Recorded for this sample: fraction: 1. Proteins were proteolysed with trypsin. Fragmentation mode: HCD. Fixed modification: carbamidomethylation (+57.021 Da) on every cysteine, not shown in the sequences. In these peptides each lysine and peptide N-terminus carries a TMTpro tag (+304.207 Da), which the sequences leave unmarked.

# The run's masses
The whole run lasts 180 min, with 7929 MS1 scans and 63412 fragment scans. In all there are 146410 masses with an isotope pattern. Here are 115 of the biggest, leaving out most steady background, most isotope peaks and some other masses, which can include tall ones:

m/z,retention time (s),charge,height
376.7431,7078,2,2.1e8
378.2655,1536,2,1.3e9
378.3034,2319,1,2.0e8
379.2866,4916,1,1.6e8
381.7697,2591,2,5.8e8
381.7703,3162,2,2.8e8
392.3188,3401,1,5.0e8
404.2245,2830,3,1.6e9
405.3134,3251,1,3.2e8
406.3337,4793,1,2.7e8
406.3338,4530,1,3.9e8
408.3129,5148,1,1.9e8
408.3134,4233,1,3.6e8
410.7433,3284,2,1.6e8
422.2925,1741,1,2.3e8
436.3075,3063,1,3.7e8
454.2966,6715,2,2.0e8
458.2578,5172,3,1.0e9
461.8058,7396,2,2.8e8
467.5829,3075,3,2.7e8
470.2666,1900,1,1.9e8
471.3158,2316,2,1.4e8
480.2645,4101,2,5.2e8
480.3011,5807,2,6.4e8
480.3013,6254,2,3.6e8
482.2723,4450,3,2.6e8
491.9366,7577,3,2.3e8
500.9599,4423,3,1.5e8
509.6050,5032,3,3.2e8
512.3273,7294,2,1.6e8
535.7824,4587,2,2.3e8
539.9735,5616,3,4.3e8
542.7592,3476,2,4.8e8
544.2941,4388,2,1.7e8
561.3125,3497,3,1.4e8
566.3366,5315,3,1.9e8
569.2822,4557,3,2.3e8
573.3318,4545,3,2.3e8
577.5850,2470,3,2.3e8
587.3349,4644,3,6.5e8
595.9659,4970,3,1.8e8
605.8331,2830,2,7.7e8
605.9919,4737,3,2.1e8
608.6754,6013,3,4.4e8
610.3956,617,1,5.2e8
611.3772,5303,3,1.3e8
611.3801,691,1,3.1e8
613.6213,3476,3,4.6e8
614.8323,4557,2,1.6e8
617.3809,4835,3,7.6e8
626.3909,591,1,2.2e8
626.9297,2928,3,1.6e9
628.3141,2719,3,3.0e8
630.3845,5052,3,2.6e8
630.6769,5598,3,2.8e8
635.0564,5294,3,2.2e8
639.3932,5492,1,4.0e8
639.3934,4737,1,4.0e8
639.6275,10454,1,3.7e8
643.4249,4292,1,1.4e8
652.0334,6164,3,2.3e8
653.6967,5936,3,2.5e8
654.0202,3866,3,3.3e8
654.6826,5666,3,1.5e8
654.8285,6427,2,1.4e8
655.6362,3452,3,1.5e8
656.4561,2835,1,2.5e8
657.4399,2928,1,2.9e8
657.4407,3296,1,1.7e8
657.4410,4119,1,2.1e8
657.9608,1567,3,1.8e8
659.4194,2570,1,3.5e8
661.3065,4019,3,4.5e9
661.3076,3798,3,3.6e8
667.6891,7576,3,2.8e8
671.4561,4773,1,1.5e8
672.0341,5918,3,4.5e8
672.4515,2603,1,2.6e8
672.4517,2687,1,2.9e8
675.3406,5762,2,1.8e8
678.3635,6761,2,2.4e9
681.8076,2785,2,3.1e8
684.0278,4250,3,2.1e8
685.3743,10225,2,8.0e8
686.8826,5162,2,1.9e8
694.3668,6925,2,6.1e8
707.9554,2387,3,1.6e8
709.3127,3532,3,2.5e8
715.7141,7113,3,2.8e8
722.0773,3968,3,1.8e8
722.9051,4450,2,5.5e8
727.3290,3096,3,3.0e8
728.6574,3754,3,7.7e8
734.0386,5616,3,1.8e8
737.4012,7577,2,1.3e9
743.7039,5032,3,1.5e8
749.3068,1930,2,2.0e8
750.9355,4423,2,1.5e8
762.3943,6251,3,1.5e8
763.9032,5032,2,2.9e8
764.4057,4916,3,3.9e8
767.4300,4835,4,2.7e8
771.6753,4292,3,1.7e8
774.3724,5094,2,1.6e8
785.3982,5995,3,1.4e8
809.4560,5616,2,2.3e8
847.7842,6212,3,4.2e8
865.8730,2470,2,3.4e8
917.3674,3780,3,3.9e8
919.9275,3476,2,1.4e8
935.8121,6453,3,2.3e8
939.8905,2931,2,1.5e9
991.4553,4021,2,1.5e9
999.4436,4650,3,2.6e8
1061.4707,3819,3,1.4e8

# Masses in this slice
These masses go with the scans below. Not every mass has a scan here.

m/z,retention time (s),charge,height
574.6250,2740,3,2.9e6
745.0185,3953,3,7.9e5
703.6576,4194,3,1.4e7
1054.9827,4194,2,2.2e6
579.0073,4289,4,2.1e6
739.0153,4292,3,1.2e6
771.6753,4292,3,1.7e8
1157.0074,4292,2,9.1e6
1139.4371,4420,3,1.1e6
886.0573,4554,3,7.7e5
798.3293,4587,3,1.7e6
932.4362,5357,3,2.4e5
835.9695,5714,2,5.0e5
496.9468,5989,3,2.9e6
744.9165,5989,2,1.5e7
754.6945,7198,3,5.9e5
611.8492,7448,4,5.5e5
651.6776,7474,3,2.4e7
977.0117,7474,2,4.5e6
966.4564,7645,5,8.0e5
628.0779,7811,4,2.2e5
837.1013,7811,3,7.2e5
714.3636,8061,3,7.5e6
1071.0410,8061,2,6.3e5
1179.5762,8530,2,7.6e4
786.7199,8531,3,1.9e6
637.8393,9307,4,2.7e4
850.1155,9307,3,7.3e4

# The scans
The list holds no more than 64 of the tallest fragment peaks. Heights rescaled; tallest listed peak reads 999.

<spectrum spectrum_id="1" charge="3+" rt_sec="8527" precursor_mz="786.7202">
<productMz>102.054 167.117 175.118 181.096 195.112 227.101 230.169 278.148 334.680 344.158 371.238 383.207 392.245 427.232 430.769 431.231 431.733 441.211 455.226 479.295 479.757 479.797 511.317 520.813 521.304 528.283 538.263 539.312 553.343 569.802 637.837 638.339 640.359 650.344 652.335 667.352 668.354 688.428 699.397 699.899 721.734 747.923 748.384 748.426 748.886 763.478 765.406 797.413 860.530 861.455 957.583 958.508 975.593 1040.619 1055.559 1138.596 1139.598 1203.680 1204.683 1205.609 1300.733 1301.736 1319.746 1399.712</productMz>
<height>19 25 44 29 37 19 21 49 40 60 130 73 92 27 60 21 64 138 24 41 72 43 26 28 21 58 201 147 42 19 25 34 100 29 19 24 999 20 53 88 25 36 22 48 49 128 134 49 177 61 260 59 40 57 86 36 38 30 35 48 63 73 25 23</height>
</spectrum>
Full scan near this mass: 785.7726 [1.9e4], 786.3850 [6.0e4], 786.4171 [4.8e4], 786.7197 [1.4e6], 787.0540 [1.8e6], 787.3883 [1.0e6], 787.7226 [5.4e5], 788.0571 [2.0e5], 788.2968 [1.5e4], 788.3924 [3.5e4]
Annotation:
y1 +R: 175.118
y3 +PV: 371.238
y7: 861.455
y7++: 431.231
y8 +P: 958.508
y8++: 479.757
y9 +P: 1055.559
y9++: 528.283
b1 +S: 392.245
b2 +F: 539.312
b3 +E: 668.354
b4 +P: 765.406
y5-H3PO4: 553.343
y7-H3PO4: 763.478
y8-H3PO4: 860.530
y8-H3PO4++: 430.769
y9-H3PO4: 957.583
y9-H3PO4++: 479.295
y10-H3PO4: 1138.596
y10-H3PO4++: 569.802
y13-H3PO4++: 748.384
b2-H2O: 521.304
b3-H2O: 650.344
b8-H3PO4: 1205.609
b10-H3PO4: 1399.712
a2: 511.317
a3: 640.359
PP-CO internal: 167.117
PP internal: 195.112
EP internal: 227.101
PPPY internal: 455.226
imm(E): 102.054
y9-H3PO4++ 13C: 479.797
y10-H3PO4 13C: 1139.598
Proposed sequence: SFEPPPYT(ph)PPPILS(ph)PVR
Match probability: 99%
Next best: nothing close

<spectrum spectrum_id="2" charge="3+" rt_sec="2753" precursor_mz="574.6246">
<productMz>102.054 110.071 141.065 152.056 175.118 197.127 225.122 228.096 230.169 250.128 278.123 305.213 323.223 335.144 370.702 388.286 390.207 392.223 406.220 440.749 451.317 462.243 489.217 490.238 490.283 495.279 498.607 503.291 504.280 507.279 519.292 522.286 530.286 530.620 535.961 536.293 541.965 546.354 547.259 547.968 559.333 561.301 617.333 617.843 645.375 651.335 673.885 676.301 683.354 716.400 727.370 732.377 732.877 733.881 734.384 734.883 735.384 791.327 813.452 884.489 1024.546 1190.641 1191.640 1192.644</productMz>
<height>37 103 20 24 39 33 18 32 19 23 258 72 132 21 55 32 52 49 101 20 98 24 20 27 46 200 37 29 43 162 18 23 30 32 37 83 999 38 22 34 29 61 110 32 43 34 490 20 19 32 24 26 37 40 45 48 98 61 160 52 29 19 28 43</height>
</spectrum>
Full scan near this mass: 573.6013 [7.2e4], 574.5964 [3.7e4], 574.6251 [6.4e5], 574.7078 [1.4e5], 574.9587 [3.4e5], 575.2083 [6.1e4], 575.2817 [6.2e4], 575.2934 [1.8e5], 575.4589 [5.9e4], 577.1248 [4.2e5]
Annotation:
y1 +R: 175.118
y4 +AGS: 390.207
y5 +I: 503.291
y6 +N: 617.333
y7 +V: 716.400
y8 +P: 813.452
y9 +A: 884.489
y11-H3PO4: 1024.546
b5-H3PO4++: 370.702
b6-H3PO4++: 406.220
b8-H3PO4++: 504.280
b9-H3PO4++: 561.301
b10-H3PO4++: 617.843
prec-H3PO4+++: 541.965
PV internal: 197.127
imm(H): 110.071
cleaved tag: 305.213
Proposed sequence: SAHGT(ph)APVNIAGSR
Match probability: 70%
Next best: S(ph)AHGTAPVNIAGSR, probability 25%
Positional isomers that this scan does not fully resolve.

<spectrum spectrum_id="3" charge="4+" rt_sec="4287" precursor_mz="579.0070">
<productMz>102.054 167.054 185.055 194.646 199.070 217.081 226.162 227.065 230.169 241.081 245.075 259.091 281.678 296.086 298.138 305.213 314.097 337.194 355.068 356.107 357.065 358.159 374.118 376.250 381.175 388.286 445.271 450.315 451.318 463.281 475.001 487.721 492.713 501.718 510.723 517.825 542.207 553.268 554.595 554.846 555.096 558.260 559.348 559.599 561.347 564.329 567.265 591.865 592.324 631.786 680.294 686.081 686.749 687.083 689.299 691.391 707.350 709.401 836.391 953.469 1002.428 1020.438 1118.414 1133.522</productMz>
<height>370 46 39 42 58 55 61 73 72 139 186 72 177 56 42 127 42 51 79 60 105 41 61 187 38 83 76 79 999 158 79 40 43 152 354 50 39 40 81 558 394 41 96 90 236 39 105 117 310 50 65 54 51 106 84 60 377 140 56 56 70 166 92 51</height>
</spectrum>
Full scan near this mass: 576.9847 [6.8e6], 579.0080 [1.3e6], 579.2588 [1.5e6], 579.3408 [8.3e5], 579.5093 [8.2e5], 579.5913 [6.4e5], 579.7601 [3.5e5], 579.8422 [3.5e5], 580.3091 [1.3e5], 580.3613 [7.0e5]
Annotation:
y1 +K: 451.318
y1++: 226.162
y3 +EE: 709.401
y5 +DE: 953.469
b1 +A: 376.250
b2 +S: 463.281
b3 +E: 592.324
b4 +D: 707.350
b5 +E: 836.391
b7 +S(ph)D: 1118.414
y2-H2O++: 281.678
y3-H2O: 691.391
b2-H2O: 445.271
b7-H3PO4: 1020.438
b8-H3PO4: 1133.522
a3: 564.329
EDE-H2O internal: 356.107
DLE internal: 358.159
EDE internal: 374.118
imm(E): 102.054
cleaved tag: 305.213
Proposed sequence: ASEDES(ph)DLEDEEEK
Match probability: 99%
Next best: nothing close

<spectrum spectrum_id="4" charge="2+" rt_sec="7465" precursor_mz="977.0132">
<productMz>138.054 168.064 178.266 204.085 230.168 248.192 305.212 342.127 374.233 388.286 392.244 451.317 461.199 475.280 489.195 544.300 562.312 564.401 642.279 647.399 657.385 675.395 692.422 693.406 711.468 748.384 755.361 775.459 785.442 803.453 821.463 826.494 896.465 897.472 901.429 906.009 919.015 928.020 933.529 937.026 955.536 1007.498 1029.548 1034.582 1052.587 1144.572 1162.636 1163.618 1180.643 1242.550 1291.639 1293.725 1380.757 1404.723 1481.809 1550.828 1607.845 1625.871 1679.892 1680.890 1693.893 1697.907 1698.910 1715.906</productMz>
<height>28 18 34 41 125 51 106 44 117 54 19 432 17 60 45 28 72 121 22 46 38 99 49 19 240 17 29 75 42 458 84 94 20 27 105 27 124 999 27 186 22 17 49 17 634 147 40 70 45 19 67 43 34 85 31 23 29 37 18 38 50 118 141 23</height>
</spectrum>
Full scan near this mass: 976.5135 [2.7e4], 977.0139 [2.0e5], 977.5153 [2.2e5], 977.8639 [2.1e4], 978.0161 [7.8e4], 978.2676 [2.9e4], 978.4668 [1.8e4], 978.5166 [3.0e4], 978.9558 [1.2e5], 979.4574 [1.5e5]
Annotation:
y1 +K: 451.317
y2 +I: 564.401
y3 +F: 711.468
y4 +D: 826.494
y5 +E: 955.536
y6 +P: 1052.587
y7 +Q: 1180.643
y8 +L: 1293.725
y9 +S: 1380.757
y10 +T: 1481.809
b5: 901.429
b8 +PED: 1242.550
y6-H2O: 1034.582
y7-H2O: 1162.636
y7-NH3: 1163.618
b2-H3PO4: 475.280
b3-H3PO4: 562.312
b3-H2O: 642.279
b4-H3PO4: 675.395
b4-H2O: 755.361
b5-H3PO4: 803.453
b7-H3PO4: 1029.548
b8-H3PO4: 1144.572
b9-H3PO4: 1291.639
b10-H3PO4: 1404.723
prec-H3PO4++: 928.020
PED internal: 342.127
PEDF internal: 489.195
cleaved tag: 305.212
Proposed sequence: S(ph)TSLQPEDFIK
Match probability: 75%
Next best: ST(ph)SLQPEDFIK, probability 25%
Positional isomers that this scan does not fully resolve.

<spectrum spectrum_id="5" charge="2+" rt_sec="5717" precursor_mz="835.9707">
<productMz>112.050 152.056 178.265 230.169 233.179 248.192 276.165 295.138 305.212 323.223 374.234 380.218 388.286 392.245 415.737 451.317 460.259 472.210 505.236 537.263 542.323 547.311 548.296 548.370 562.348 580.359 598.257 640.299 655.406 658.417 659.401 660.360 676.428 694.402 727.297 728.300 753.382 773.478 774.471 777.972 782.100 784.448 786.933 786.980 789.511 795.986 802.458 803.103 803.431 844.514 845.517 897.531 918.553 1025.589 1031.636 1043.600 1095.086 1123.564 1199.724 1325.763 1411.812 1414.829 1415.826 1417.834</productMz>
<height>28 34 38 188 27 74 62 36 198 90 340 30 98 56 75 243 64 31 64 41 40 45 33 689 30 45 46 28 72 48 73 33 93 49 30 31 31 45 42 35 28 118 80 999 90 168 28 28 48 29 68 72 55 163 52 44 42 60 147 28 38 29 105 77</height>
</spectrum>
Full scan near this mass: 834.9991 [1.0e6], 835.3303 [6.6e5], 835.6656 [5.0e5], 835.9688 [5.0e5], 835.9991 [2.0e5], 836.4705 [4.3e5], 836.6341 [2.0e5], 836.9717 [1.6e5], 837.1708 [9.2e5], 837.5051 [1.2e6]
Annotation:
y1 +K: 451.317
y2 +P: 548.370
y3 +Q: 676.428
y4 +I: 789.511
y5 +E: 918.553
y6 +L: 1031.636
y8 +PA: 1199.724
b1 +S(ph): 472.210
b3 +PA: 640.299
b4 +L: 753.382
b7 +EIQ: 1123.564
y3-H2O: 658.417
y3-NH3: 659.401
b3-H3PO4: 542.323
b4-H3PO4: 655.406
b5-H3PO4: 784.448
b6-H3PO4: 897.531
b7-H3PO4: 1025.589
prec-H3PO4++: 786.980
cleaved tag: 305.212
Proposed sequence: S(ph)PALEIQPK
Match probability: 99%
Next best: nothing close

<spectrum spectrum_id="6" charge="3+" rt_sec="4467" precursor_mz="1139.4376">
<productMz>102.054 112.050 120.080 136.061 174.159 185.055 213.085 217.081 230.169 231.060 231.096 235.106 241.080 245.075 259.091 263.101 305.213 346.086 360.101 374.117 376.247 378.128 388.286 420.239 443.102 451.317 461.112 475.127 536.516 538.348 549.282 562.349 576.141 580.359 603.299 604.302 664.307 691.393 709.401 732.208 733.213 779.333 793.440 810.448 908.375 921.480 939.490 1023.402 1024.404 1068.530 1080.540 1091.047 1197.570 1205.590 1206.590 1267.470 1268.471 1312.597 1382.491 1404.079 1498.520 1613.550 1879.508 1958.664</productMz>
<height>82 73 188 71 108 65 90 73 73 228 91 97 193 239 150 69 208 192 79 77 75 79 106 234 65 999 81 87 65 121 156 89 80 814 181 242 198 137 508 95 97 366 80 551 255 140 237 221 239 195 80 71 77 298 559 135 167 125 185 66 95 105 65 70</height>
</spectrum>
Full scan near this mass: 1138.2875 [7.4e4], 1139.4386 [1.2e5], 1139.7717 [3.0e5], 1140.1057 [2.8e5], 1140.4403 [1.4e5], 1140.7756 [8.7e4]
Annotation:
y1 +K: 451.317
y2 +E: 580.359
y3 +E: 709.401
y4 +T: 810.448
y5 +E: 939.490
y6 +E: 1068.530
y7 +E: 1197.570
y8 +D: 1312.597
b1 +D: 420.239
b2 +E: 549.282
b3 +D: 664.307
b4 +D: 779.333
b5 +E: 908.375
b6 +D: 1023.402
b8 +DE: 1267.470
b9 +D: 1382.491
y2-H2O: 562.349
y3-H2O: 691.393
y5-H2O: 921.480
ET-H2O internal: 213.085
ED-CO internal: 217.081
DD internal: 231.060
ET internal: 231.096
DF-CO internal: 235.106
EE-H2O internal: 241.080
ED internal: 245.075
EE internal: 259.091
DF internal: 263.101
DDD internal: 346.086
EDD internal: 360.101
DEE internal: 374.117
DDF internal: 378.128
DDDD internal: 461.112
DDED internal: 475.127
imm(E): 102.054
imm(F): 120.080
cleaved tag: 305.213
b6 13C: 1024.404
b8 13C: 1268.471
Proposed sequence: DEDDEDDEDDDDDDFDEEETEEK
Match probability: 99%
Next best: nothing close

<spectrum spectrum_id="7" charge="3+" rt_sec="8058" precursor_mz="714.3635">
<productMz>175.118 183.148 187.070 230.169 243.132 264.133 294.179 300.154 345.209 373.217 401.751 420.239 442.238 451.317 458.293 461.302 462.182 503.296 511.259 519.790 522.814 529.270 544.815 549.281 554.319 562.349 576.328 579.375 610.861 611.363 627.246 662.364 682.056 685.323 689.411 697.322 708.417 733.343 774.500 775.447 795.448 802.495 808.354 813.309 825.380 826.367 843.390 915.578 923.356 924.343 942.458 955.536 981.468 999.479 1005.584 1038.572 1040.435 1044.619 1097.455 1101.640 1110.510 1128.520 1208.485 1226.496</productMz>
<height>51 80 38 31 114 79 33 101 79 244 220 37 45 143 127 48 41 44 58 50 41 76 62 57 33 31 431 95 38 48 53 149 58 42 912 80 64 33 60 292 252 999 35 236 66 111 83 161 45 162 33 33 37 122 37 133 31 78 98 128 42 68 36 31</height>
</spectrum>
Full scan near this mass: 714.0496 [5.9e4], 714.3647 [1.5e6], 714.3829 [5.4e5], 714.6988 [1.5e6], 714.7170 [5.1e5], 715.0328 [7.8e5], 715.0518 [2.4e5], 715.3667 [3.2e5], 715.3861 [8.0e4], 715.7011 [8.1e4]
Annotation:
y1 +R: 175.118
y3 +PT: 373.217
y5 +SS(ph): 627.246
y7 +GE: 813.309
y9 +VQ: 1040.435
y10 +G: 1097.455
y11 +E: 1226.496
b2 +GV: 461.302
b3 +D: 576.328
b4 +L: 689.411
b5 +L: 802.495
b6 +L: 915.578
b7 +E: 1044.619
b8 +G: 1101.640
y4-H3PO4: 442.238
y5-H3PO4: 529.270
y8-H3PO4: 843.390
y8-H2O: 923.356
y8-NH3: 924.343
y8-H2O++: 462.182
y9-H3PO4: 942.458
y10-H3PO4: 999.479
y11-H3PO4: 1128.520
y11-H2O: 1208.485
a5: 774.500
EG internal: 187.070
LE internal: 243.132
LEG internal: 300.154
Proposed sequence: GVDLLLEGVQGESS(ph)PTR
Match probability: 95%
Next best: nothing close

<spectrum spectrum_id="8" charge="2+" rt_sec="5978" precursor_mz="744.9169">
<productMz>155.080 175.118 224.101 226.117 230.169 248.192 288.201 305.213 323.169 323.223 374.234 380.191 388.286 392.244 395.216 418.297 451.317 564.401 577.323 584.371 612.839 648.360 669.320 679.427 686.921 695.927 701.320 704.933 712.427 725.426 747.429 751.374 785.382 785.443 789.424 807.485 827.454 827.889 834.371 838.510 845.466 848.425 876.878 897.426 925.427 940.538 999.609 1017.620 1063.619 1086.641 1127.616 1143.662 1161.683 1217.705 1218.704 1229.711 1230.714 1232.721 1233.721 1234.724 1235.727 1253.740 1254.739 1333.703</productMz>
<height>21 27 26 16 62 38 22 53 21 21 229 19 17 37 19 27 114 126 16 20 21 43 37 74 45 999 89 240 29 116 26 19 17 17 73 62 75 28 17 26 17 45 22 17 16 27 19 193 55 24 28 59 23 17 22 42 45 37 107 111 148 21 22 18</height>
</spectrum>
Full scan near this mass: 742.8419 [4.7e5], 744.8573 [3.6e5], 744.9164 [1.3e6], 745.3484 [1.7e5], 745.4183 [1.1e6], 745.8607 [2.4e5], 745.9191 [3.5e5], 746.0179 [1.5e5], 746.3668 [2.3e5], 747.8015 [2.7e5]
Annotation:
y1 +K: 451.317
y2 +L: 564.401
y3 +D: 679.427
y4 +Q: 807.485
y6 +PL: 1017.620
b5: 925.427
y6-H2O: 999.609
b3-H3PO4: 584.371
b4-H3PO4: 712.427
b5-H3PO4: 827.454
b6-H3PO4: 940.538
prec-H3PO4++: 695.927
cleaved tag: 305.213
Proposed sequence: S(ph)PLQDLK
Match probability: 99%
Next best: nothing close

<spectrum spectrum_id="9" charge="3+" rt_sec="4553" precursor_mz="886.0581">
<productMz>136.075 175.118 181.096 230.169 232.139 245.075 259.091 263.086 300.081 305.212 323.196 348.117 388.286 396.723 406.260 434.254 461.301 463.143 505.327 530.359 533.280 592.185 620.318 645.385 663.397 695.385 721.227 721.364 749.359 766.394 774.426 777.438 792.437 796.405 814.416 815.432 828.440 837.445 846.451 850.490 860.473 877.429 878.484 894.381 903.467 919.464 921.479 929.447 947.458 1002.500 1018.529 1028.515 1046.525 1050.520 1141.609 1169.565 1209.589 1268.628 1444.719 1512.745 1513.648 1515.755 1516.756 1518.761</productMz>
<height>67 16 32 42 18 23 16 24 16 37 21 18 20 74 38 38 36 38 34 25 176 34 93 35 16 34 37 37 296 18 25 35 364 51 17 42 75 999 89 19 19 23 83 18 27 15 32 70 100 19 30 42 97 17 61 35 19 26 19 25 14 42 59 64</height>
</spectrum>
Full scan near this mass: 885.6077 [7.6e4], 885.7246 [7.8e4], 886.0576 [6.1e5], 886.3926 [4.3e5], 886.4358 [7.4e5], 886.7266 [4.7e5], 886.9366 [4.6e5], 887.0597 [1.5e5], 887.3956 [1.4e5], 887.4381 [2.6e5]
Annotation:
y2 +DE: 263.086
y3 +K: 695.385
y4 +P: 792.437
y4++: 396.723
y5 +E: 921.479
y6 +E: 1050.520
b1 +E: 434.254
b3 +GE: 620.318
b4 +E: 749.359
b6 +PT: 947.458
b7 +V: 1046.525
b8 +Y: 1209.589
y2-H2O: 245.075
y4-H2O: 774.426
y5-H2O: 903.467
b6-H2O: 929.447
b7-H2O: 1028.515
a1: 406.260
a4: 721.364
a6: 919.464
a7: 1018.529
PKD internal: 645.385
imm(Y): 136.075
cleaved tag: 305.212
Proposed sequence: EGEEPTVYS(ph)DDEEPKDE
Match probability: 95%
Next best: nothing close

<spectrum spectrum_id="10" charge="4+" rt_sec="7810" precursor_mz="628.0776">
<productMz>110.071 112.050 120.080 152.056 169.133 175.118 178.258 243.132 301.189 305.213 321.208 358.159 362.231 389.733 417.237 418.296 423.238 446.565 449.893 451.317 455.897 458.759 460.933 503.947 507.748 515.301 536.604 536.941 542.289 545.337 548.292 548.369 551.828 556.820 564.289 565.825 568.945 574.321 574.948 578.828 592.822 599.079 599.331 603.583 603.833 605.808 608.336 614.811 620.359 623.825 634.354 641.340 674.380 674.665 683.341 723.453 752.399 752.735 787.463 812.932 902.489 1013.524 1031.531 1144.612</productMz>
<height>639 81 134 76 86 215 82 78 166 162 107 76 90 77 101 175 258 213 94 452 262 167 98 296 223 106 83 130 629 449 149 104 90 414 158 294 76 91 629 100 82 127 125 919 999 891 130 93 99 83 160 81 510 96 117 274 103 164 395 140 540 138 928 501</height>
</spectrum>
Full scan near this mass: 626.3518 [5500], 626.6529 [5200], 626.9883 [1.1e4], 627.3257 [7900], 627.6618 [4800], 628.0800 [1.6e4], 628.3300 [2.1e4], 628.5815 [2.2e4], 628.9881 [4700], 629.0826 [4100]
Annotation:
y1 +R: 175.118
y5: 545.337
y6 +E: 674.380
y7 +I: 787.463
y8 +D: 902.489
y9 +E: 1031.531
y10 +L: 1144.612
y11++ +H: 641.340
b6++: 507.748
b7++ +L: 564.289
b8++ +T: 614.811
b9++ +H: 683.341
b9+++: 455.897
b11+++ +LE: 536.604
b12+++ +D: 574.948
b15+++ +IEG: 674.665
y9-H2O: 1013.524
b3-H3PO4++: 301.189
b6-H3PO4++: 458.759
b7-H3PO4++: 515.301
b8-H3PO4++: 565.825
b8-H2O++: 605.808
b9-H3PO4++: 634.354
b12-H3PO4++: 812.932
prec-H3PO4++++: 603.583
prec-NH3++++: 623.825
LE internal: 243.132
LED internal: 358.159
imm(H): 110.071
cleaved tag: 305.213
b11+++ 13C: 536.941
prec-H3PO4++++ 13C: 603.833
Proposed sequence: RAS(ph)LSDLTHLEDIEGLTVR
Match probability: 90%
Next best: RASLS(ph)DLTHLEDIEGLTVR, probability 5%
Positional isomers that this scan does not fully resolve.

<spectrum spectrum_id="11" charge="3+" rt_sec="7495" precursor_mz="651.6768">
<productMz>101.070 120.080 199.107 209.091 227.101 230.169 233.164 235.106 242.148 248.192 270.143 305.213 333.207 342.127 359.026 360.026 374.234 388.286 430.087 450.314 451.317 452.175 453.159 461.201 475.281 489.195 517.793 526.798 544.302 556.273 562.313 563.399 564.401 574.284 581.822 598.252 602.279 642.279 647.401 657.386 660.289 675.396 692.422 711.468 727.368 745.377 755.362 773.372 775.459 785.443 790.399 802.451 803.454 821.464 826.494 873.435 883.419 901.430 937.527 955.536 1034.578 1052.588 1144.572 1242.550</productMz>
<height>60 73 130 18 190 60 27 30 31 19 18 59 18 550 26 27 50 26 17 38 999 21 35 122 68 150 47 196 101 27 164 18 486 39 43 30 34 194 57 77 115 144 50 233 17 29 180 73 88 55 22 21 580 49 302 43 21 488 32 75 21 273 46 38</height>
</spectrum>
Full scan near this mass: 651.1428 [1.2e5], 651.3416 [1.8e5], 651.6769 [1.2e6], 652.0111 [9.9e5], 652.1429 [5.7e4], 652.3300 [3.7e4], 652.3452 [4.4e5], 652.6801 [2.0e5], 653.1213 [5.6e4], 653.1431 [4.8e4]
Annotation:
y1 +K: 451.317
y2 +I: 564.401
y3 +F: 711.468
y4 +D: 826.494
y5 +E: 955.536
y6 +P: 1052.588
y6++: 526.798
b3 +S(ph)TS: 660.289
b4 +L: 773.372
b5 +Q: 901.430
b8 +PED: 1242.550
y5-H2O: 937.527
y6-H2O: 1034.578
y6-H2O++: 517.793
y7-H2O++: 581.822
b2-H3PO4: 475.281
b3-H3PO4: 562.313
b3-H2O: 642.279
b4-H3PO4: 675.396
b4-H2O: 755.362
b5-H3PO4: 803.454
b5-H2O: 883.419
b8-H3PO4: 1144.572
a4: 745.377
a5: 873.435
PE-CO internal: 199.107
PE-H2O internal: 209.091
PE internal: 227.101
LQ internal: 242.148
PED internal: 342.127
PEDF internal: 489.195
PEDFI internal: 602.279
imm(Q): 101.070
imm(F): 120.080
cleaved tag: 305.213
Proposed sequence: S(ph)TSLQPEDFIK
Match probability: 90%
Next best: ST(ph)SLQPEDFIK, probability 10%
Positional isomers that this scan does not fully resolve.

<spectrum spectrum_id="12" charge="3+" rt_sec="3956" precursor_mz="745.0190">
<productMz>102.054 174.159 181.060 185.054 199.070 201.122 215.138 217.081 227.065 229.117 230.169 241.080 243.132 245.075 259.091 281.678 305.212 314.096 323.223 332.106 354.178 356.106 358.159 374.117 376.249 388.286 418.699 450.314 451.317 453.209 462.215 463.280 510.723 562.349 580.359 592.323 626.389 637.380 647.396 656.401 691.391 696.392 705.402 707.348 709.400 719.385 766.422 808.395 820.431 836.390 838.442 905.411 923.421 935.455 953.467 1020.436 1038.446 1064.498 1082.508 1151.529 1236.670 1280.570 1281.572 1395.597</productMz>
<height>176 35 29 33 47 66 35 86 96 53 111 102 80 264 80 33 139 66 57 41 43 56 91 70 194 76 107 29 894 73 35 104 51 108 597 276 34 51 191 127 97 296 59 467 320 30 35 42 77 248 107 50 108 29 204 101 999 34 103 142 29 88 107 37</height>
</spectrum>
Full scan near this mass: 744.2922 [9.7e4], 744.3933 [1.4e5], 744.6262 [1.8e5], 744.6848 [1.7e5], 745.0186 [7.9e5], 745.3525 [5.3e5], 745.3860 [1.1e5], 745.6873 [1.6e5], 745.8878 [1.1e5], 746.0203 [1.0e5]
Against scan 3, the neutral mass is about 79.96 Da lighter. Shared peaks include scan 3's b1, b2, b3, b4, b5, y1, y3 and y5. Moved by the same mass: that scan's b7 to 1038.446.
Annotation:
y1 +K: 451.317
y2 +E: 580.359
y3 +E: 709.400
y4 +E: 838.442
y5 +D: 953.467
y6 +E: 1082.508
b1 +A: 376.249
b2 +S: 463.280
b3 +E: 592.323
b4 +D: 707.348
b5 +E: 836.390
b6 +S: 923.421
b7 +D: 1038.446
b8 +L: 1151.529
b9 +E: 1280.570
b10 +D: 1395.597
y2-H2O: 562.349
y2-H2O++: 281.678
y3-H2O: 691.391
y4-H2O: 820.431
y5-H2O: 935.455
y6-H2O: 1064.498
b6-H2O: 905.411
b7-H2O: 1020.436
a5: 808.395
SE-H2O internal: 199.070
DL-CO internal: 201.122
LE-CO internal: 215.138
SE internal: 217.081
ED-H2O internal: 227.065
DL internal: 229.117
EE-H2O internal: 241.080
LE internal: 243.132
ED internal: 245.075
EE internal: 259.091
SED-H2O internal: 314.096
SED internal: 332.106
EDE-H2O internal: 356.106
DLE internal: 358.159
EDE internal: 374.117
imm(E): 102.054
cleaved tag: 305.212
b9 13C: 1281.572
Proposed sequence: ASEDESDLEDEEEK
Match probability: 99%
Next best: nothing close

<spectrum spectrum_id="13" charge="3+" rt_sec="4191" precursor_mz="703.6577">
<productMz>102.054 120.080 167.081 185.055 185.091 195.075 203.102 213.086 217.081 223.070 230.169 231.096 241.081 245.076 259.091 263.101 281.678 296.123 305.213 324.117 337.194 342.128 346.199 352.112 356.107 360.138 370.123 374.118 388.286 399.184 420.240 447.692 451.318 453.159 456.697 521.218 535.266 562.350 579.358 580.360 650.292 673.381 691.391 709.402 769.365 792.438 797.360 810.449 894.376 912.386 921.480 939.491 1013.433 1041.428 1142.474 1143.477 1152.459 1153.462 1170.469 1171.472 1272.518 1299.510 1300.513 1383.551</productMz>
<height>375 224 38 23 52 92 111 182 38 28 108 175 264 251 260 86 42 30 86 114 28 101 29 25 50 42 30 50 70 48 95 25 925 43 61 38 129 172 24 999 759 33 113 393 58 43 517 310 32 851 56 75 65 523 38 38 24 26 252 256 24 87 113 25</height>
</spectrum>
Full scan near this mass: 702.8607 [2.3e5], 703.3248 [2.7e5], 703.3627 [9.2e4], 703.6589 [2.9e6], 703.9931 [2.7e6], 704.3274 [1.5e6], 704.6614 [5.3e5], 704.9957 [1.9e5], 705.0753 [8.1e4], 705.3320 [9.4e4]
Against scan 6, this peptide measures about 1307.34 Da lighter. The peaks in common include that scan's b1, y1, y2, y3, y4 and y5.
Annotation:
y1 +K: 451.318
y2 +E: 580.360
y3 +E: 709.402
y4 +T: 810.449
y5 +E: 939.491
b1 +D: 420.240
b2 +D: 535.266
b3 +D: 650.292
b4 +F: 797.360
b5 +D: 912.386
b6 +E: 1041.428
b7 +E: 1170.469
b8 +E: 1299.510
y2-H2O: 562.350
y2-H2O++: 281.678
y3-H2O: 691.391
y3-H2O++: 346.199
y4-H2O: 792.438
y5-H2O: 921.480
b5-H2O: 894.376
b7-H2O: 1152.459
a4: 769.365
a6: 1013.433
a7: 1142.474
ET-CO internal: 203.102
ET-H2O internal: 213.086
DE-CO internal: 217.081
ET internal: 231.096
EE-H2O internal: 241.081
DE internal: 245.076
EE internal: 259.091
DF internal: 263.101
EET-H2O internal: 342.128
DEE-H2O internal: 356.107
EET internal: 360.138
DEE internal: 374.118
imm(E): 102.054
imm(F): 120.080
cleaved tag: 305.213
a7 13C: 1143.477
b7-H2O 13C: 1153.462
b7 13C: 1171.472
b8 13C: 1300.513
Proposed sequence: DDDFDEEETEEK
Match probability: 99%
Next best: nothing close

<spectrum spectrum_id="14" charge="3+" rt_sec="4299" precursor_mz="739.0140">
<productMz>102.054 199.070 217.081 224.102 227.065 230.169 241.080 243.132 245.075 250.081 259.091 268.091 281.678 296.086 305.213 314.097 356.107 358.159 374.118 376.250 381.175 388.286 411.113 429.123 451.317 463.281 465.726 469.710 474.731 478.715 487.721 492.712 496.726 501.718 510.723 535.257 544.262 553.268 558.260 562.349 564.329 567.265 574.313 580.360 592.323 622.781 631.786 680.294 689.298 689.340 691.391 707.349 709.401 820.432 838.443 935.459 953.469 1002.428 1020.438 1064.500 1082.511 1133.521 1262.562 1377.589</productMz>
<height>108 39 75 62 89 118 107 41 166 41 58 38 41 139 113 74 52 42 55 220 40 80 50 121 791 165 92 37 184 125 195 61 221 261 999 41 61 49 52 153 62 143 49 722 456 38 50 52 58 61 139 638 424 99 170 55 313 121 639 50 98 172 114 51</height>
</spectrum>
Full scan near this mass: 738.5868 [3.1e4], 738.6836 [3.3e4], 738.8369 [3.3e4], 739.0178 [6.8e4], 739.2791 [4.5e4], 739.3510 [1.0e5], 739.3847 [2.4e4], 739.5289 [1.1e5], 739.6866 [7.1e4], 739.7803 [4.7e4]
Compared with scan 12, this peptide measures about 18.01 Da lighter. The peaks in common include scan 12's b3, b4, y1, y2, y3, y4, y5 and y6. Moved by the same mass: scan 12's b7 to 1020.438, b8 to 1133.521, b9 to 1262.562, b10 to 1377.589.
Annotation:
y1 +K: 451.317
y2 +E: 580.360
y3 +E: 709.401
y4 +E: 838.443
y5 +D: 953.469
y6 +E: 1082.511
b1 +A: 376.250
b2 +S: 463.281
b3 +E: 592.323
b4 +D: 707.349
b7 +ES(-h2o)D: 1020.438
b8 +L: 1133.521
b9 +E: 1262.562
b10 +D: 1377.589
y2-H2O: 562.349
y2-H2O++: 281.678
y3-H2O: 691.391
y4-H2O: 820.432
y5-H2O: 935.459
y6-H2O: 1064.500
b3-H2O: 574.313
b4-H2O: 689.340
b7-H2O: 1002.428
a3: 564.329
ES(-h2o) internal: 199.070
SE internal: 217.081
ED-H2O internal: 227.065
EE-H2O internal: 241.080
LE internal: 243.132
ED internal: 245.075
EE internal: 259.091
DES(-h2o)-H2O internal: 296.086
DES(-h2o) internal: 314.097
EDE-H2O internal: 356.107
DLE internal: 358.159
EDE internal: 374.118
DES(-h2o)D internal: 429.123
imm(E): 102.054
cleaved tag: 305.213
Proposed sequence: ASEDES(-h2o)DLEDEEEK
Match probability: 80%
Next best: ASEDESD(-h2o)LEDEEEK, probability 10%
Positional isomers that this scan does not fully resolve.

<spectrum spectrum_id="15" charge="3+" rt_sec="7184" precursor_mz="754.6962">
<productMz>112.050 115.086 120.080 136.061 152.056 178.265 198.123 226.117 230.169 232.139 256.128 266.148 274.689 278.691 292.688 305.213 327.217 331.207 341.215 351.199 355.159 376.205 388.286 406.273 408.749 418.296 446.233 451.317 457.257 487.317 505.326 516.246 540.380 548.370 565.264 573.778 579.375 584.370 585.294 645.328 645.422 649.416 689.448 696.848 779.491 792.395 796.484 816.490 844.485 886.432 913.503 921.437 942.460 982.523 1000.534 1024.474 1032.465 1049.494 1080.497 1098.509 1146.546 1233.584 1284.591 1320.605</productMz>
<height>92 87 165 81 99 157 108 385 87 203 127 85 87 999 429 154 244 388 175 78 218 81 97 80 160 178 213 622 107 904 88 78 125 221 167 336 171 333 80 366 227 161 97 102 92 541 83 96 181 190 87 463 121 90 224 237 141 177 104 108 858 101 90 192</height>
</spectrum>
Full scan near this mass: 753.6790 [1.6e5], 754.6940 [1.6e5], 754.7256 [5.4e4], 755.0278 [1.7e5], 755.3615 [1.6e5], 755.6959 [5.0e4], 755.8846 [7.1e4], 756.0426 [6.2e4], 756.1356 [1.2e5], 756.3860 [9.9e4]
Annotation:
y2 +GR: 232.139
y3 +V: 331.207
y4 +D: 446.233
y6 +AQ: 645.328
y7 +F: 792.395
y8 +E: 921.437
y9 +Q: 1049.494
y10 +P: 1146.546
y10++: 573.778
y11 +S: 1233.584
y12 +S: 1320.605
b1 +L: 418.296
b2 +S(ph): 585.294
b5 +PPY: 942.460
y9-NH3: 1032.465
y9-H2O++: 516.246
y10-NH3++: 565.264
b2-H3PO4: 487.317
b3-H3PO4: 584.370
b5-H3PO4: 844.485
b7-H2O: 1098.509
PQ-CO internal: 198.123
PQ internal: 226.117
PQE internal: 355.159
imm(F): 120.080
cleaved tag: 305.213
Proposed sequence: LS(ph)PPYSSPQEFAQDVGR
Match probability: 98%
Next best: nothing close

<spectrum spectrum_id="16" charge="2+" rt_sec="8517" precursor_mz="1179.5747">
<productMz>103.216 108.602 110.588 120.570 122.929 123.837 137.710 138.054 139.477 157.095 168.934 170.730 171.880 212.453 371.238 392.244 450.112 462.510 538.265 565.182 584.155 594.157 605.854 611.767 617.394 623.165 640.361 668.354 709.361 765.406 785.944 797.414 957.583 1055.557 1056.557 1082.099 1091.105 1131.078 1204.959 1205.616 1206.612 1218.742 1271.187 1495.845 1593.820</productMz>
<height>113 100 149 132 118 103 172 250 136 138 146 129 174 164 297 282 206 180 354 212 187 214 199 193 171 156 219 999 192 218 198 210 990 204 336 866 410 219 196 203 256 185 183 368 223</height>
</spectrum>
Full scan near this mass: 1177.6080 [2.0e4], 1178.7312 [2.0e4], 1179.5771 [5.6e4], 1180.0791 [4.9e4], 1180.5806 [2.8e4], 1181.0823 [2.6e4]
The same neutral mass as scan 1, at another charge and at about the same time. Shared peaks include scan 1's b1, b3, b4, y3 and y9.
Annotation:
y3 +PVR: 371.238
y9: 1055.557
b1 +S: 392.244
b3 +FE: 668.354
b4 +P: 765.406
y9-H3PO4: 957.583
b8-H3PO4: 1205.616
a3: 640.361
b8-H3PO4 13C: 1206.612
Proposed sequence: SFEPPPYT(ph)PPPILS(ph)PVR
Match probability: 70%
Next best: nothing close

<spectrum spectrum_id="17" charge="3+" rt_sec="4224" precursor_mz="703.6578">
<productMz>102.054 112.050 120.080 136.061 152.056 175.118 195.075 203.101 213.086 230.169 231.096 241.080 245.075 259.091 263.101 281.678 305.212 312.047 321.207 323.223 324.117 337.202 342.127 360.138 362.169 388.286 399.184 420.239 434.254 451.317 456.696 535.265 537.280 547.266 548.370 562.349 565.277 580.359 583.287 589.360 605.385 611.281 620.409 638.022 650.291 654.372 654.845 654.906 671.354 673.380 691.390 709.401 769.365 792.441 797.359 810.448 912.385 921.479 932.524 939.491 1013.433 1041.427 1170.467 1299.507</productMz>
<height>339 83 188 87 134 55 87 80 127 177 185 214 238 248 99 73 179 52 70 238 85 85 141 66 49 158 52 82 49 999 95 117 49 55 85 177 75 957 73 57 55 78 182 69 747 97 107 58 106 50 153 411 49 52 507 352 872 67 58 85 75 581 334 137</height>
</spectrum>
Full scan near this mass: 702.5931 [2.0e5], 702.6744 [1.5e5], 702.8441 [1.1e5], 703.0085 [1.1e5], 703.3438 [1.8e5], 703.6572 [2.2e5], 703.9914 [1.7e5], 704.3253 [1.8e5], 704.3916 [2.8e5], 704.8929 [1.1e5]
Same precursor as scan 13. Recurring here: scan 13's b6, b7, b8, y1, y2, y3, y4 and y5.
Annotation:
y1 +K: 451.317
y2 +E: 580.359
y3 +E: 709.401
y4 +T: 810.448
y5 +E: 939.491
b1 +D: 420.239
b2 +D: 535.265
b3 +D: 650.291
b4 +F: 797.359
b5 +D: 912.385
b6 +E: 1041.427
b7 +E: 1170.467
b8 +E: 1299.507
y2-H2O: 562.349
y2-H2O++: 281.678
y3-H2O: 691.390
y4-H2O: 792.441
y5-H2O: 921.479
a4: 769.365
a6: 1013.433
ET-CO internal: 203.101
ET-H2O internal: 213.086
ET internal: 231.096
EE-H2O internal: 241.080
DE internal: 245.075
EE internal: 259.091
DF internal: 263.101
EET-H2O internal: 342.127
EET internal: 360.138
imm(E): 102.054
imm(F): 120.080
cleaved tag: 305.212
Proposed sequence: DDDFDEEETEEK
Match probability: 99%
Next best: nothing close

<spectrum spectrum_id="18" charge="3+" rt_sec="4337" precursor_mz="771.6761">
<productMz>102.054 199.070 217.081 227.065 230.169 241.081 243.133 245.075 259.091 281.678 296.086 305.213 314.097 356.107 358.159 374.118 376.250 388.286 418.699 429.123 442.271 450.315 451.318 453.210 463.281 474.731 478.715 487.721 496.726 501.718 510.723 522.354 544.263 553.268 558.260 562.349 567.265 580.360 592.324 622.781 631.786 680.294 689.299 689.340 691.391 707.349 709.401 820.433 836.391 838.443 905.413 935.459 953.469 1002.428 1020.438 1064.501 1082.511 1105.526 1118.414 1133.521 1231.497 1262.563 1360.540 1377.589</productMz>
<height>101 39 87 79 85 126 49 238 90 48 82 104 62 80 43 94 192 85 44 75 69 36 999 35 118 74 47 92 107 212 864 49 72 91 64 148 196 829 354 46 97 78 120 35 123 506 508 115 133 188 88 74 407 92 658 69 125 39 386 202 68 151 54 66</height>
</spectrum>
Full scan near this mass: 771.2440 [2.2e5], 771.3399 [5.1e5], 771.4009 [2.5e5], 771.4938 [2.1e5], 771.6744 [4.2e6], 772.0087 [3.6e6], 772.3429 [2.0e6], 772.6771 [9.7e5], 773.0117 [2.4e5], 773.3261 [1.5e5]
Same neutral mass as scan 3, in a different charge state. Recurring here: that scan's b2, b3, b4, b5, b7, y1, y3 and y5.
Annotation:
y1 +K: 451.318
y2 +E: 580.360
y3 +E: 709.401
y4 +E: 838.443
y5 +D: 953.469
y6 +E: 1082.511
b1 +A: 376.250
b2 +S: 463.281
b3 +E: 592.324
b4 +D: 707.349
b5 +E: 836.391
b7 +S(ph)D: 1118.414
b8 +L: 1231.497
b9 +E: 1360.540
y2-H2O: 562.349
y2-H2O++: 281.678
y3-H2O: 691.391
y4-H2O: 820.433
y5-H2O: 935.459
y6-H2O: 1064.501
b4-H2O: 689.340
b6-H3PO4: 905.413
b7-H3PO4: 1020.438
b8-H3PO4: 1133.521
b9-H3PO4: 1262.563
b10-H3PO4: 1377.589
SE-H2O internal: 199.070
SE internal: 217.081
ED-H2O internal: 227.065
EE-H2O internal: 241.081
LE internal: 243.133
ED internal: 245.075
EE internal: 259.091
EDE-H2O internal: 356.107
DLE internal: 358.159
EDE internal: 374.118
imm(E): 102.054
cleaved tag: 305.213
Proposed sequence: ASEDES(ph)DLEDEEEK
Match probability: 99%
Next best: nothing close

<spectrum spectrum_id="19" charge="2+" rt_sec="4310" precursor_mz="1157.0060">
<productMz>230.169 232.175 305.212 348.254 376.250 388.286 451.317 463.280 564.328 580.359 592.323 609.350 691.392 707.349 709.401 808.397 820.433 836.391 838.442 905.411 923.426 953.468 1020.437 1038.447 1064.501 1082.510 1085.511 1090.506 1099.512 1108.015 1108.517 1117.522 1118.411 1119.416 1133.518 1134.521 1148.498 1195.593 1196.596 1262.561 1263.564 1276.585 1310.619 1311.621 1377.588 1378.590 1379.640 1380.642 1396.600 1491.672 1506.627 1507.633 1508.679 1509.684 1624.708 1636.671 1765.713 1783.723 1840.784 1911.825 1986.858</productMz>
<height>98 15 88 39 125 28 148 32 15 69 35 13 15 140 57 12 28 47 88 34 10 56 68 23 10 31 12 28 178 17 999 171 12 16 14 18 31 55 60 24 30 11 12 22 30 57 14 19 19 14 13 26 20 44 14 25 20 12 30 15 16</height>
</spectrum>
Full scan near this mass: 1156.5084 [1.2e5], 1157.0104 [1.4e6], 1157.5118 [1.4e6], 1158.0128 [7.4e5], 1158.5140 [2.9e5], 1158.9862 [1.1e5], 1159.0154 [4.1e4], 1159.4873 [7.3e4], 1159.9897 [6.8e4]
Same neutral mass as scan 3, in a different charge state and at about the same time. Shared peaks include that scan's b2, b3, b4, b5, b7, y1, y3 and y5.
Annotation:
y1 +K: 451.317
y2 +E: 580.359
y3 +E: 709.401
y4 +E: 838.442
y5 +D: 953.468
y6 +E: 1082.510
y7 +L: 1195.593
y8 +D: 1310.619
b1 +A: 376.250
b2 +S: 463.280
b3 +E: 592.323
b4 +D: 707.349
b5 +E: 836.391
b7 +S(ph)D: 1118.411
y3-H2O: 691.392
y4-H2O: 820.433
y6-H2O: 1064.501
y9-H3PO4: 1379.640
y10-H3PO4: 1508.679
b6-H3PO4: 905.411
b7-H3PO4: 1020.437
b8-H3PO4: 1133.518
b9-H3PO4: 1262.561
b10-H3PO4: 1377.588
b11-H3PO4: 1506.627
a1: 348.254
a3: 564.328
a5: 808.397
prec-H3PO4++: 1108.015
prec-NH3++: 1148.498
cleaved tag: 305.212
b7 13C: 1119.416
b8-H3PO4 13C: 1134.521
y7 13C: 1196.596
b9-H3PO4 13C: 1263.564
y9-H3PO4 13C: 1380.642
Proposed sequence: ASEDES(ph)DLEDEEEK
Match probability: 98%
Next best: nothing close

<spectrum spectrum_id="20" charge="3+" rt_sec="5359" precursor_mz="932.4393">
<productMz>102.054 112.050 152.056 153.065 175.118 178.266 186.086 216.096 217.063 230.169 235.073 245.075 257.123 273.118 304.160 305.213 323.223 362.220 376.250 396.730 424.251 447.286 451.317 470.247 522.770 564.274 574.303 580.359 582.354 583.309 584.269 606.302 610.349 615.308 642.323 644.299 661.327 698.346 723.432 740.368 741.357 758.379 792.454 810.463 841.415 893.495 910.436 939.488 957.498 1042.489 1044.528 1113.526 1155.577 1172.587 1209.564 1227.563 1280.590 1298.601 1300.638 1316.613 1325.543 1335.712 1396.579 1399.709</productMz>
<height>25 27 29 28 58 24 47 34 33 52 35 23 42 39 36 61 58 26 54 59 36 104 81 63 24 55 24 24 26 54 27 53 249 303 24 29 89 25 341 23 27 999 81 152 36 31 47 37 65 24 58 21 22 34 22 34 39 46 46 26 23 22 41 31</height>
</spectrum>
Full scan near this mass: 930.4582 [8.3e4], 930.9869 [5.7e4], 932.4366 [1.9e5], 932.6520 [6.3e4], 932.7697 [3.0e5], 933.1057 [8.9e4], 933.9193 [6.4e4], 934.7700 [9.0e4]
Annotation:
y1 +R: 175.118
y2 +E: 304.160
y4 +PY: 564.274
y5 +P: 661.327
y6 +P: 758.379
y11: 1325.543
y12 +A: 1396.579
b1 +A: 376.250
b2 +A: 447.286
b3 +Y: 610.349
b4 +L: 723.432
b5 +S: 810.463
b6 +M(ox): 957.498
b7 +S: 1044.528
b8 +Q: 1172.587
b10 +GA: 1300.638
b11 +V: 1399.709
y5-NH3: 644.299
y6-H2O: 740.368
y6-NH3: 741.357
y7-H3PO4: 841.415
y9-H3PO4: 1042.489
y10-H3PO4: 1113.526
y11-H3PO4: 1227.563
y12-H3PO4: 1298.601
b5-H2O: 792.454
b6-CH4SO: 893.495
b6-H2O: 939.488
b11-CH4SO: 1335.712
a3: 582.354
QG internal: 186.086
SQ internal: 216.096
SM(ox)-H2O internal: 217.063
SM(ox) internal: 235.073
QGA internal: 257.123
SQG internal: 273.118
PPPYE internal: 584.269
imm(E): 102.054
cleaved tag: 305.213
Proposed sequence: AAYLSM(ox)SQGAVANANST(ph)PPPYER
Match probability: 80%
Next best: AAYLSM(ox)SQGAVANANS(ph)TPPPYER, probability 15%
Positional isomers that this scan does not fully resolve.

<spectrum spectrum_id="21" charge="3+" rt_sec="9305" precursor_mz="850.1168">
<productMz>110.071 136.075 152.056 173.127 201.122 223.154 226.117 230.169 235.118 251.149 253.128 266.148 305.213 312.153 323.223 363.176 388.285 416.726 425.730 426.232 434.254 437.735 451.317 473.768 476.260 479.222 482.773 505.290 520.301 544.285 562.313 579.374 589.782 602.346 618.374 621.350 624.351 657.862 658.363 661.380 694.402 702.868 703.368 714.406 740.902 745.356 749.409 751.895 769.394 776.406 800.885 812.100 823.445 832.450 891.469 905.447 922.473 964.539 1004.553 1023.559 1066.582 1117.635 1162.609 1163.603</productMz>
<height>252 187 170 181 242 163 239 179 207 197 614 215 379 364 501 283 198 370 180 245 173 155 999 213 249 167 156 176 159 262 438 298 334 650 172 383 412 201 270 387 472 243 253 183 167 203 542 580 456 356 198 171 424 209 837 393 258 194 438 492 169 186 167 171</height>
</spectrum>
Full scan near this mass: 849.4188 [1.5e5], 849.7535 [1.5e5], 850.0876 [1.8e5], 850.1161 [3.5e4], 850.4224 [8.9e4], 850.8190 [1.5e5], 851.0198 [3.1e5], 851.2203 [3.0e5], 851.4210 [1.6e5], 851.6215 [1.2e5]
Annotation:
y1 +K: 451.317
y2 +Q: 579.374
y3 +D: 694.402
y4 +E: 823.445
y6 +SL: 1023.559
b2 +AE: 505.290
b3 +L: 618.374
b6 +GTD: 891.469
b7 +L: 1004.553
b8 +L: 1117.635
cleaved tag: 305.213
Proposed sequence: AELGTDLLS(ph)QLSLEDQK
Match probability: 98%
Next best: nothing close

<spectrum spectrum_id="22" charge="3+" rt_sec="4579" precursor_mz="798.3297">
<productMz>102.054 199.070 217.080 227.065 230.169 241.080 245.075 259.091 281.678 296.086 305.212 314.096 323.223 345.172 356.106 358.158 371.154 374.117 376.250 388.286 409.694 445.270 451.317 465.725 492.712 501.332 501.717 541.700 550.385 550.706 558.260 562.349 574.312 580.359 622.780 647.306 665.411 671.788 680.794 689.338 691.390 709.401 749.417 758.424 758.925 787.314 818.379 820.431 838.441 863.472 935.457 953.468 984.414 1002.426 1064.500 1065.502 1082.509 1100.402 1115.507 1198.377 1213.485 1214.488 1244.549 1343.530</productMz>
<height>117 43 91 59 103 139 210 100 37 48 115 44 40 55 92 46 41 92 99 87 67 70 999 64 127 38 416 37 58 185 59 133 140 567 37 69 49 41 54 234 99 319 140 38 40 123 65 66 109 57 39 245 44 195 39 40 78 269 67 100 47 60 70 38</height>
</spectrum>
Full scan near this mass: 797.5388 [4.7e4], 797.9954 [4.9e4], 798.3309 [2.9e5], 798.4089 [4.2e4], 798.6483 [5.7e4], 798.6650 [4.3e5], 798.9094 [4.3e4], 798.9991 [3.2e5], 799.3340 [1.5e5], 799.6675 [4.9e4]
Against scan 18, this peptide measures about 79.96 Da heavier. Recurring here: that scan's b1, y1, y2, y3, y4, y5 and y6. Shifted by that mass: that scan's b4 to 787.314, b7 to 1198.377.
Annotation:
y1 +K: 451.317
y2 +E: 580.359
y3 +E: 709.401
y4 +E: 838.441
y5 +D: 953.468
y6 +E: 1082.509
b1 +A: 376.250
b4 +S(ph)ED: 787.314
b7 +ES(ph)D: 1198.377
y2-H2O: 562.349
y2-H2O++: 281.678
y3-H2O: 691.390
y4-H2O: 820.431
y5-H2O: 935.457
y6-H2O: 1064.500
y8-NH3++: 647.306
b2-H3PO4: 445.270
b3-H3PO4: 574.312
b4-H3PO4: 689.338
b5-H3PO4: 818.379
b7-H3PO4: 1100.402
b8-H3PO4: 1213.485
ED-CO internal: 217.080
ED-H2O internal: 227.065
EE-H2O internal: 241.080
ED internal: 245.075
EE internal: 259.091
EDE-H2O internal: 356.106
DLE internal: 358.158
EDE internal: 374.117
imm(E): 102.054
cleaved tag: 305.212
y6-H2O 13C: 1065.502
b8-H3PO4 13C: 1214.488
Proposed sequence: AS(ph)EDES(ph)DLEDEEEK
Match probability: 98%
Next best: nothing close

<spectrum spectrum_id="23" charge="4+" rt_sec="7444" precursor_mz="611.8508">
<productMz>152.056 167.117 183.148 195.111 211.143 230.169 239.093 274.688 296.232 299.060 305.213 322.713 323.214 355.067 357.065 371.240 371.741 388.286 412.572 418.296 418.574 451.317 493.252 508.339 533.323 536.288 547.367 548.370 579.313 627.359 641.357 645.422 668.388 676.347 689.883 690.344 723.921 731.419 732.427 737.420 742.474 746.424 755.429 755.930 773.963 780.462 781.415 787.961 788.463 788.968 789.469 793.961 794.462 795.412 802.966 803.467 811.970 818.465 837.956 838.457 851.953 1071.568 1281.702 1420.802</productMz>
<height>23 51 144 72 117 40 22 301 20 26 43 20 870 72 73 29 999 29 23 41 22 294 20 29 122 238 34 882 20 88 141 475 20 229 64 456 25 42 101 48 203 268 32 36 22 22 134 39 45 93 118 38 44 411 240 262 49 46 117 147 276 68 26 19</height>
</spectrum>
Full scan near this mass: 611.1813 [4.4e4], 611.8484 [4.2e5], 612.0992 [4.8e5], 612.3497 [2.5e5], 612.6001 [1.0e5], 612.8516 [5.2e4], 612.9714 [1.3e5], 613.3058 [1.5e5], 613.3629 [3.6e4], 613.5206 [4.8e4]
Annotation:
y1 +K: 451.317
y2 +P: 548.370
y2++: 274.688
y3 +P: 645.422
y3++: 323.214
y4 +P: 742.474
y4++: 371.741
b1 +L: 418.296
b2 +D: 533.323
b4 +ER: 818.465
b9++: 690.344
b11++ +PL: 795.412
b12++ +L: 851.953
b7-H3PO4: 1071.568
b7-H3PO4++: 536.288
b9-H3PO4: 1281.702
b9-H3PO4++: 641.357
b10-H3PO4++: 689.883
b11-H3PO4++: 746.424
b12-H3PO4++: 802.966
PP-CO internal: 167.117
PI-CO internal: 183.148
PP internal: 195.111
PI internal: 211.143
cleaved tag: 305.213
b12-H3PO4++ 13C: 803.467
Proposed sequence: LDERPSS(ph)PIPLLPPPK
Match probability: 80%
Next best: LDERPS(ph)SPIPLLPPPK, probability 20%
Positional isomers that this scan does not fully resolve.

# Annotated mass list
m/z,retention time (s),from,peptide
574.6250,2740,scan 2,SAHGT(ph)APVNIAGSR (site uncertain)
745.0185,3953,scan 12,ASEDESDLEDEEEK
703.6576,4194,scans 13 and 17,DDDFDEEETEEK
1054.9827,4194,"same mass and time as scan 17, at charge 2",DDDFDEEETEEK
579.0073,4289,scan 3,ASEDES(ph)DLEDEEEK
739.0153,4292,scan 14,ASEDES(-h2o)DLEDEEEK (site uncertain)
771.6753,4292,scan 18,ASEDES(ph)DLEDEEEK
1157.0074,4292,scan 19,ASEDES(ph)DLEDEEEK
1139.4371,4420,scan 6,DEDDEDDEDDDDDDFDEEETEEK
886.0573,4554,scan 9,EGEEPTVYS(ph)DDEEPKDE
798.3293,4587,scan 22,AS(ph)EDES(ph)DLEDEEEK
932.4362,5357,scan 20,AAYLSM(ox)SQGAVANANST(ph)PPPYER (site uncertain)
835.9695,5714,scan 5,S(ph)PALEIQPK
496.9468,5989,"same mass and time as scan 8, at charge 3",S(ph)PLQDLK
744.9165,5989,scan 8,S(ph)PLQDLK
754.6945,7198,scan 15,LS(ph)PPYSSPQEFAQDVGR
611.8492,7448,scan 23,LDERPSS(ph)PIPLLPPPK (site uncertain)
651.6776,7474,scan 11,S(ph)TSLQPEDFIK (site uncertain)
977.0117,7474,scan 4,S(ph)TSLQPEDFIK (site uncertain)
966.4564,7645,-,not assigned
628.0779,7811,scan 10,RAS(ph)LSDLTHLEDIEGLTVR (site uncertain)
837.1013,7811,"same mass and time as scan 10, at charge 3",RAS(ph)LSDLTHLEDIEGLTVR (site uncertain)
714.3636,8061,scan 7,GVDLLLEGVQGESS(ph)PTR
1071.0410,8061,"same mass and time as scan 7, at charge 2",GVDLLLEGVQGESS(ph)PTR
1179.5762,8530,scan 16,SFEPPPYT(ph)PPPILS(ph)PVR (uncertain)
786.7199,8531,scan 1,SFEPPPYT(ph)PPPILS(ph)PVR
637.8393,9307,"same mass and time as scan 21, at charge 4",AELGTDLLS(ph)QLSLEDQK
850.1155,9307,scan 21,AELGTDLLS(ph)QLSLEDQK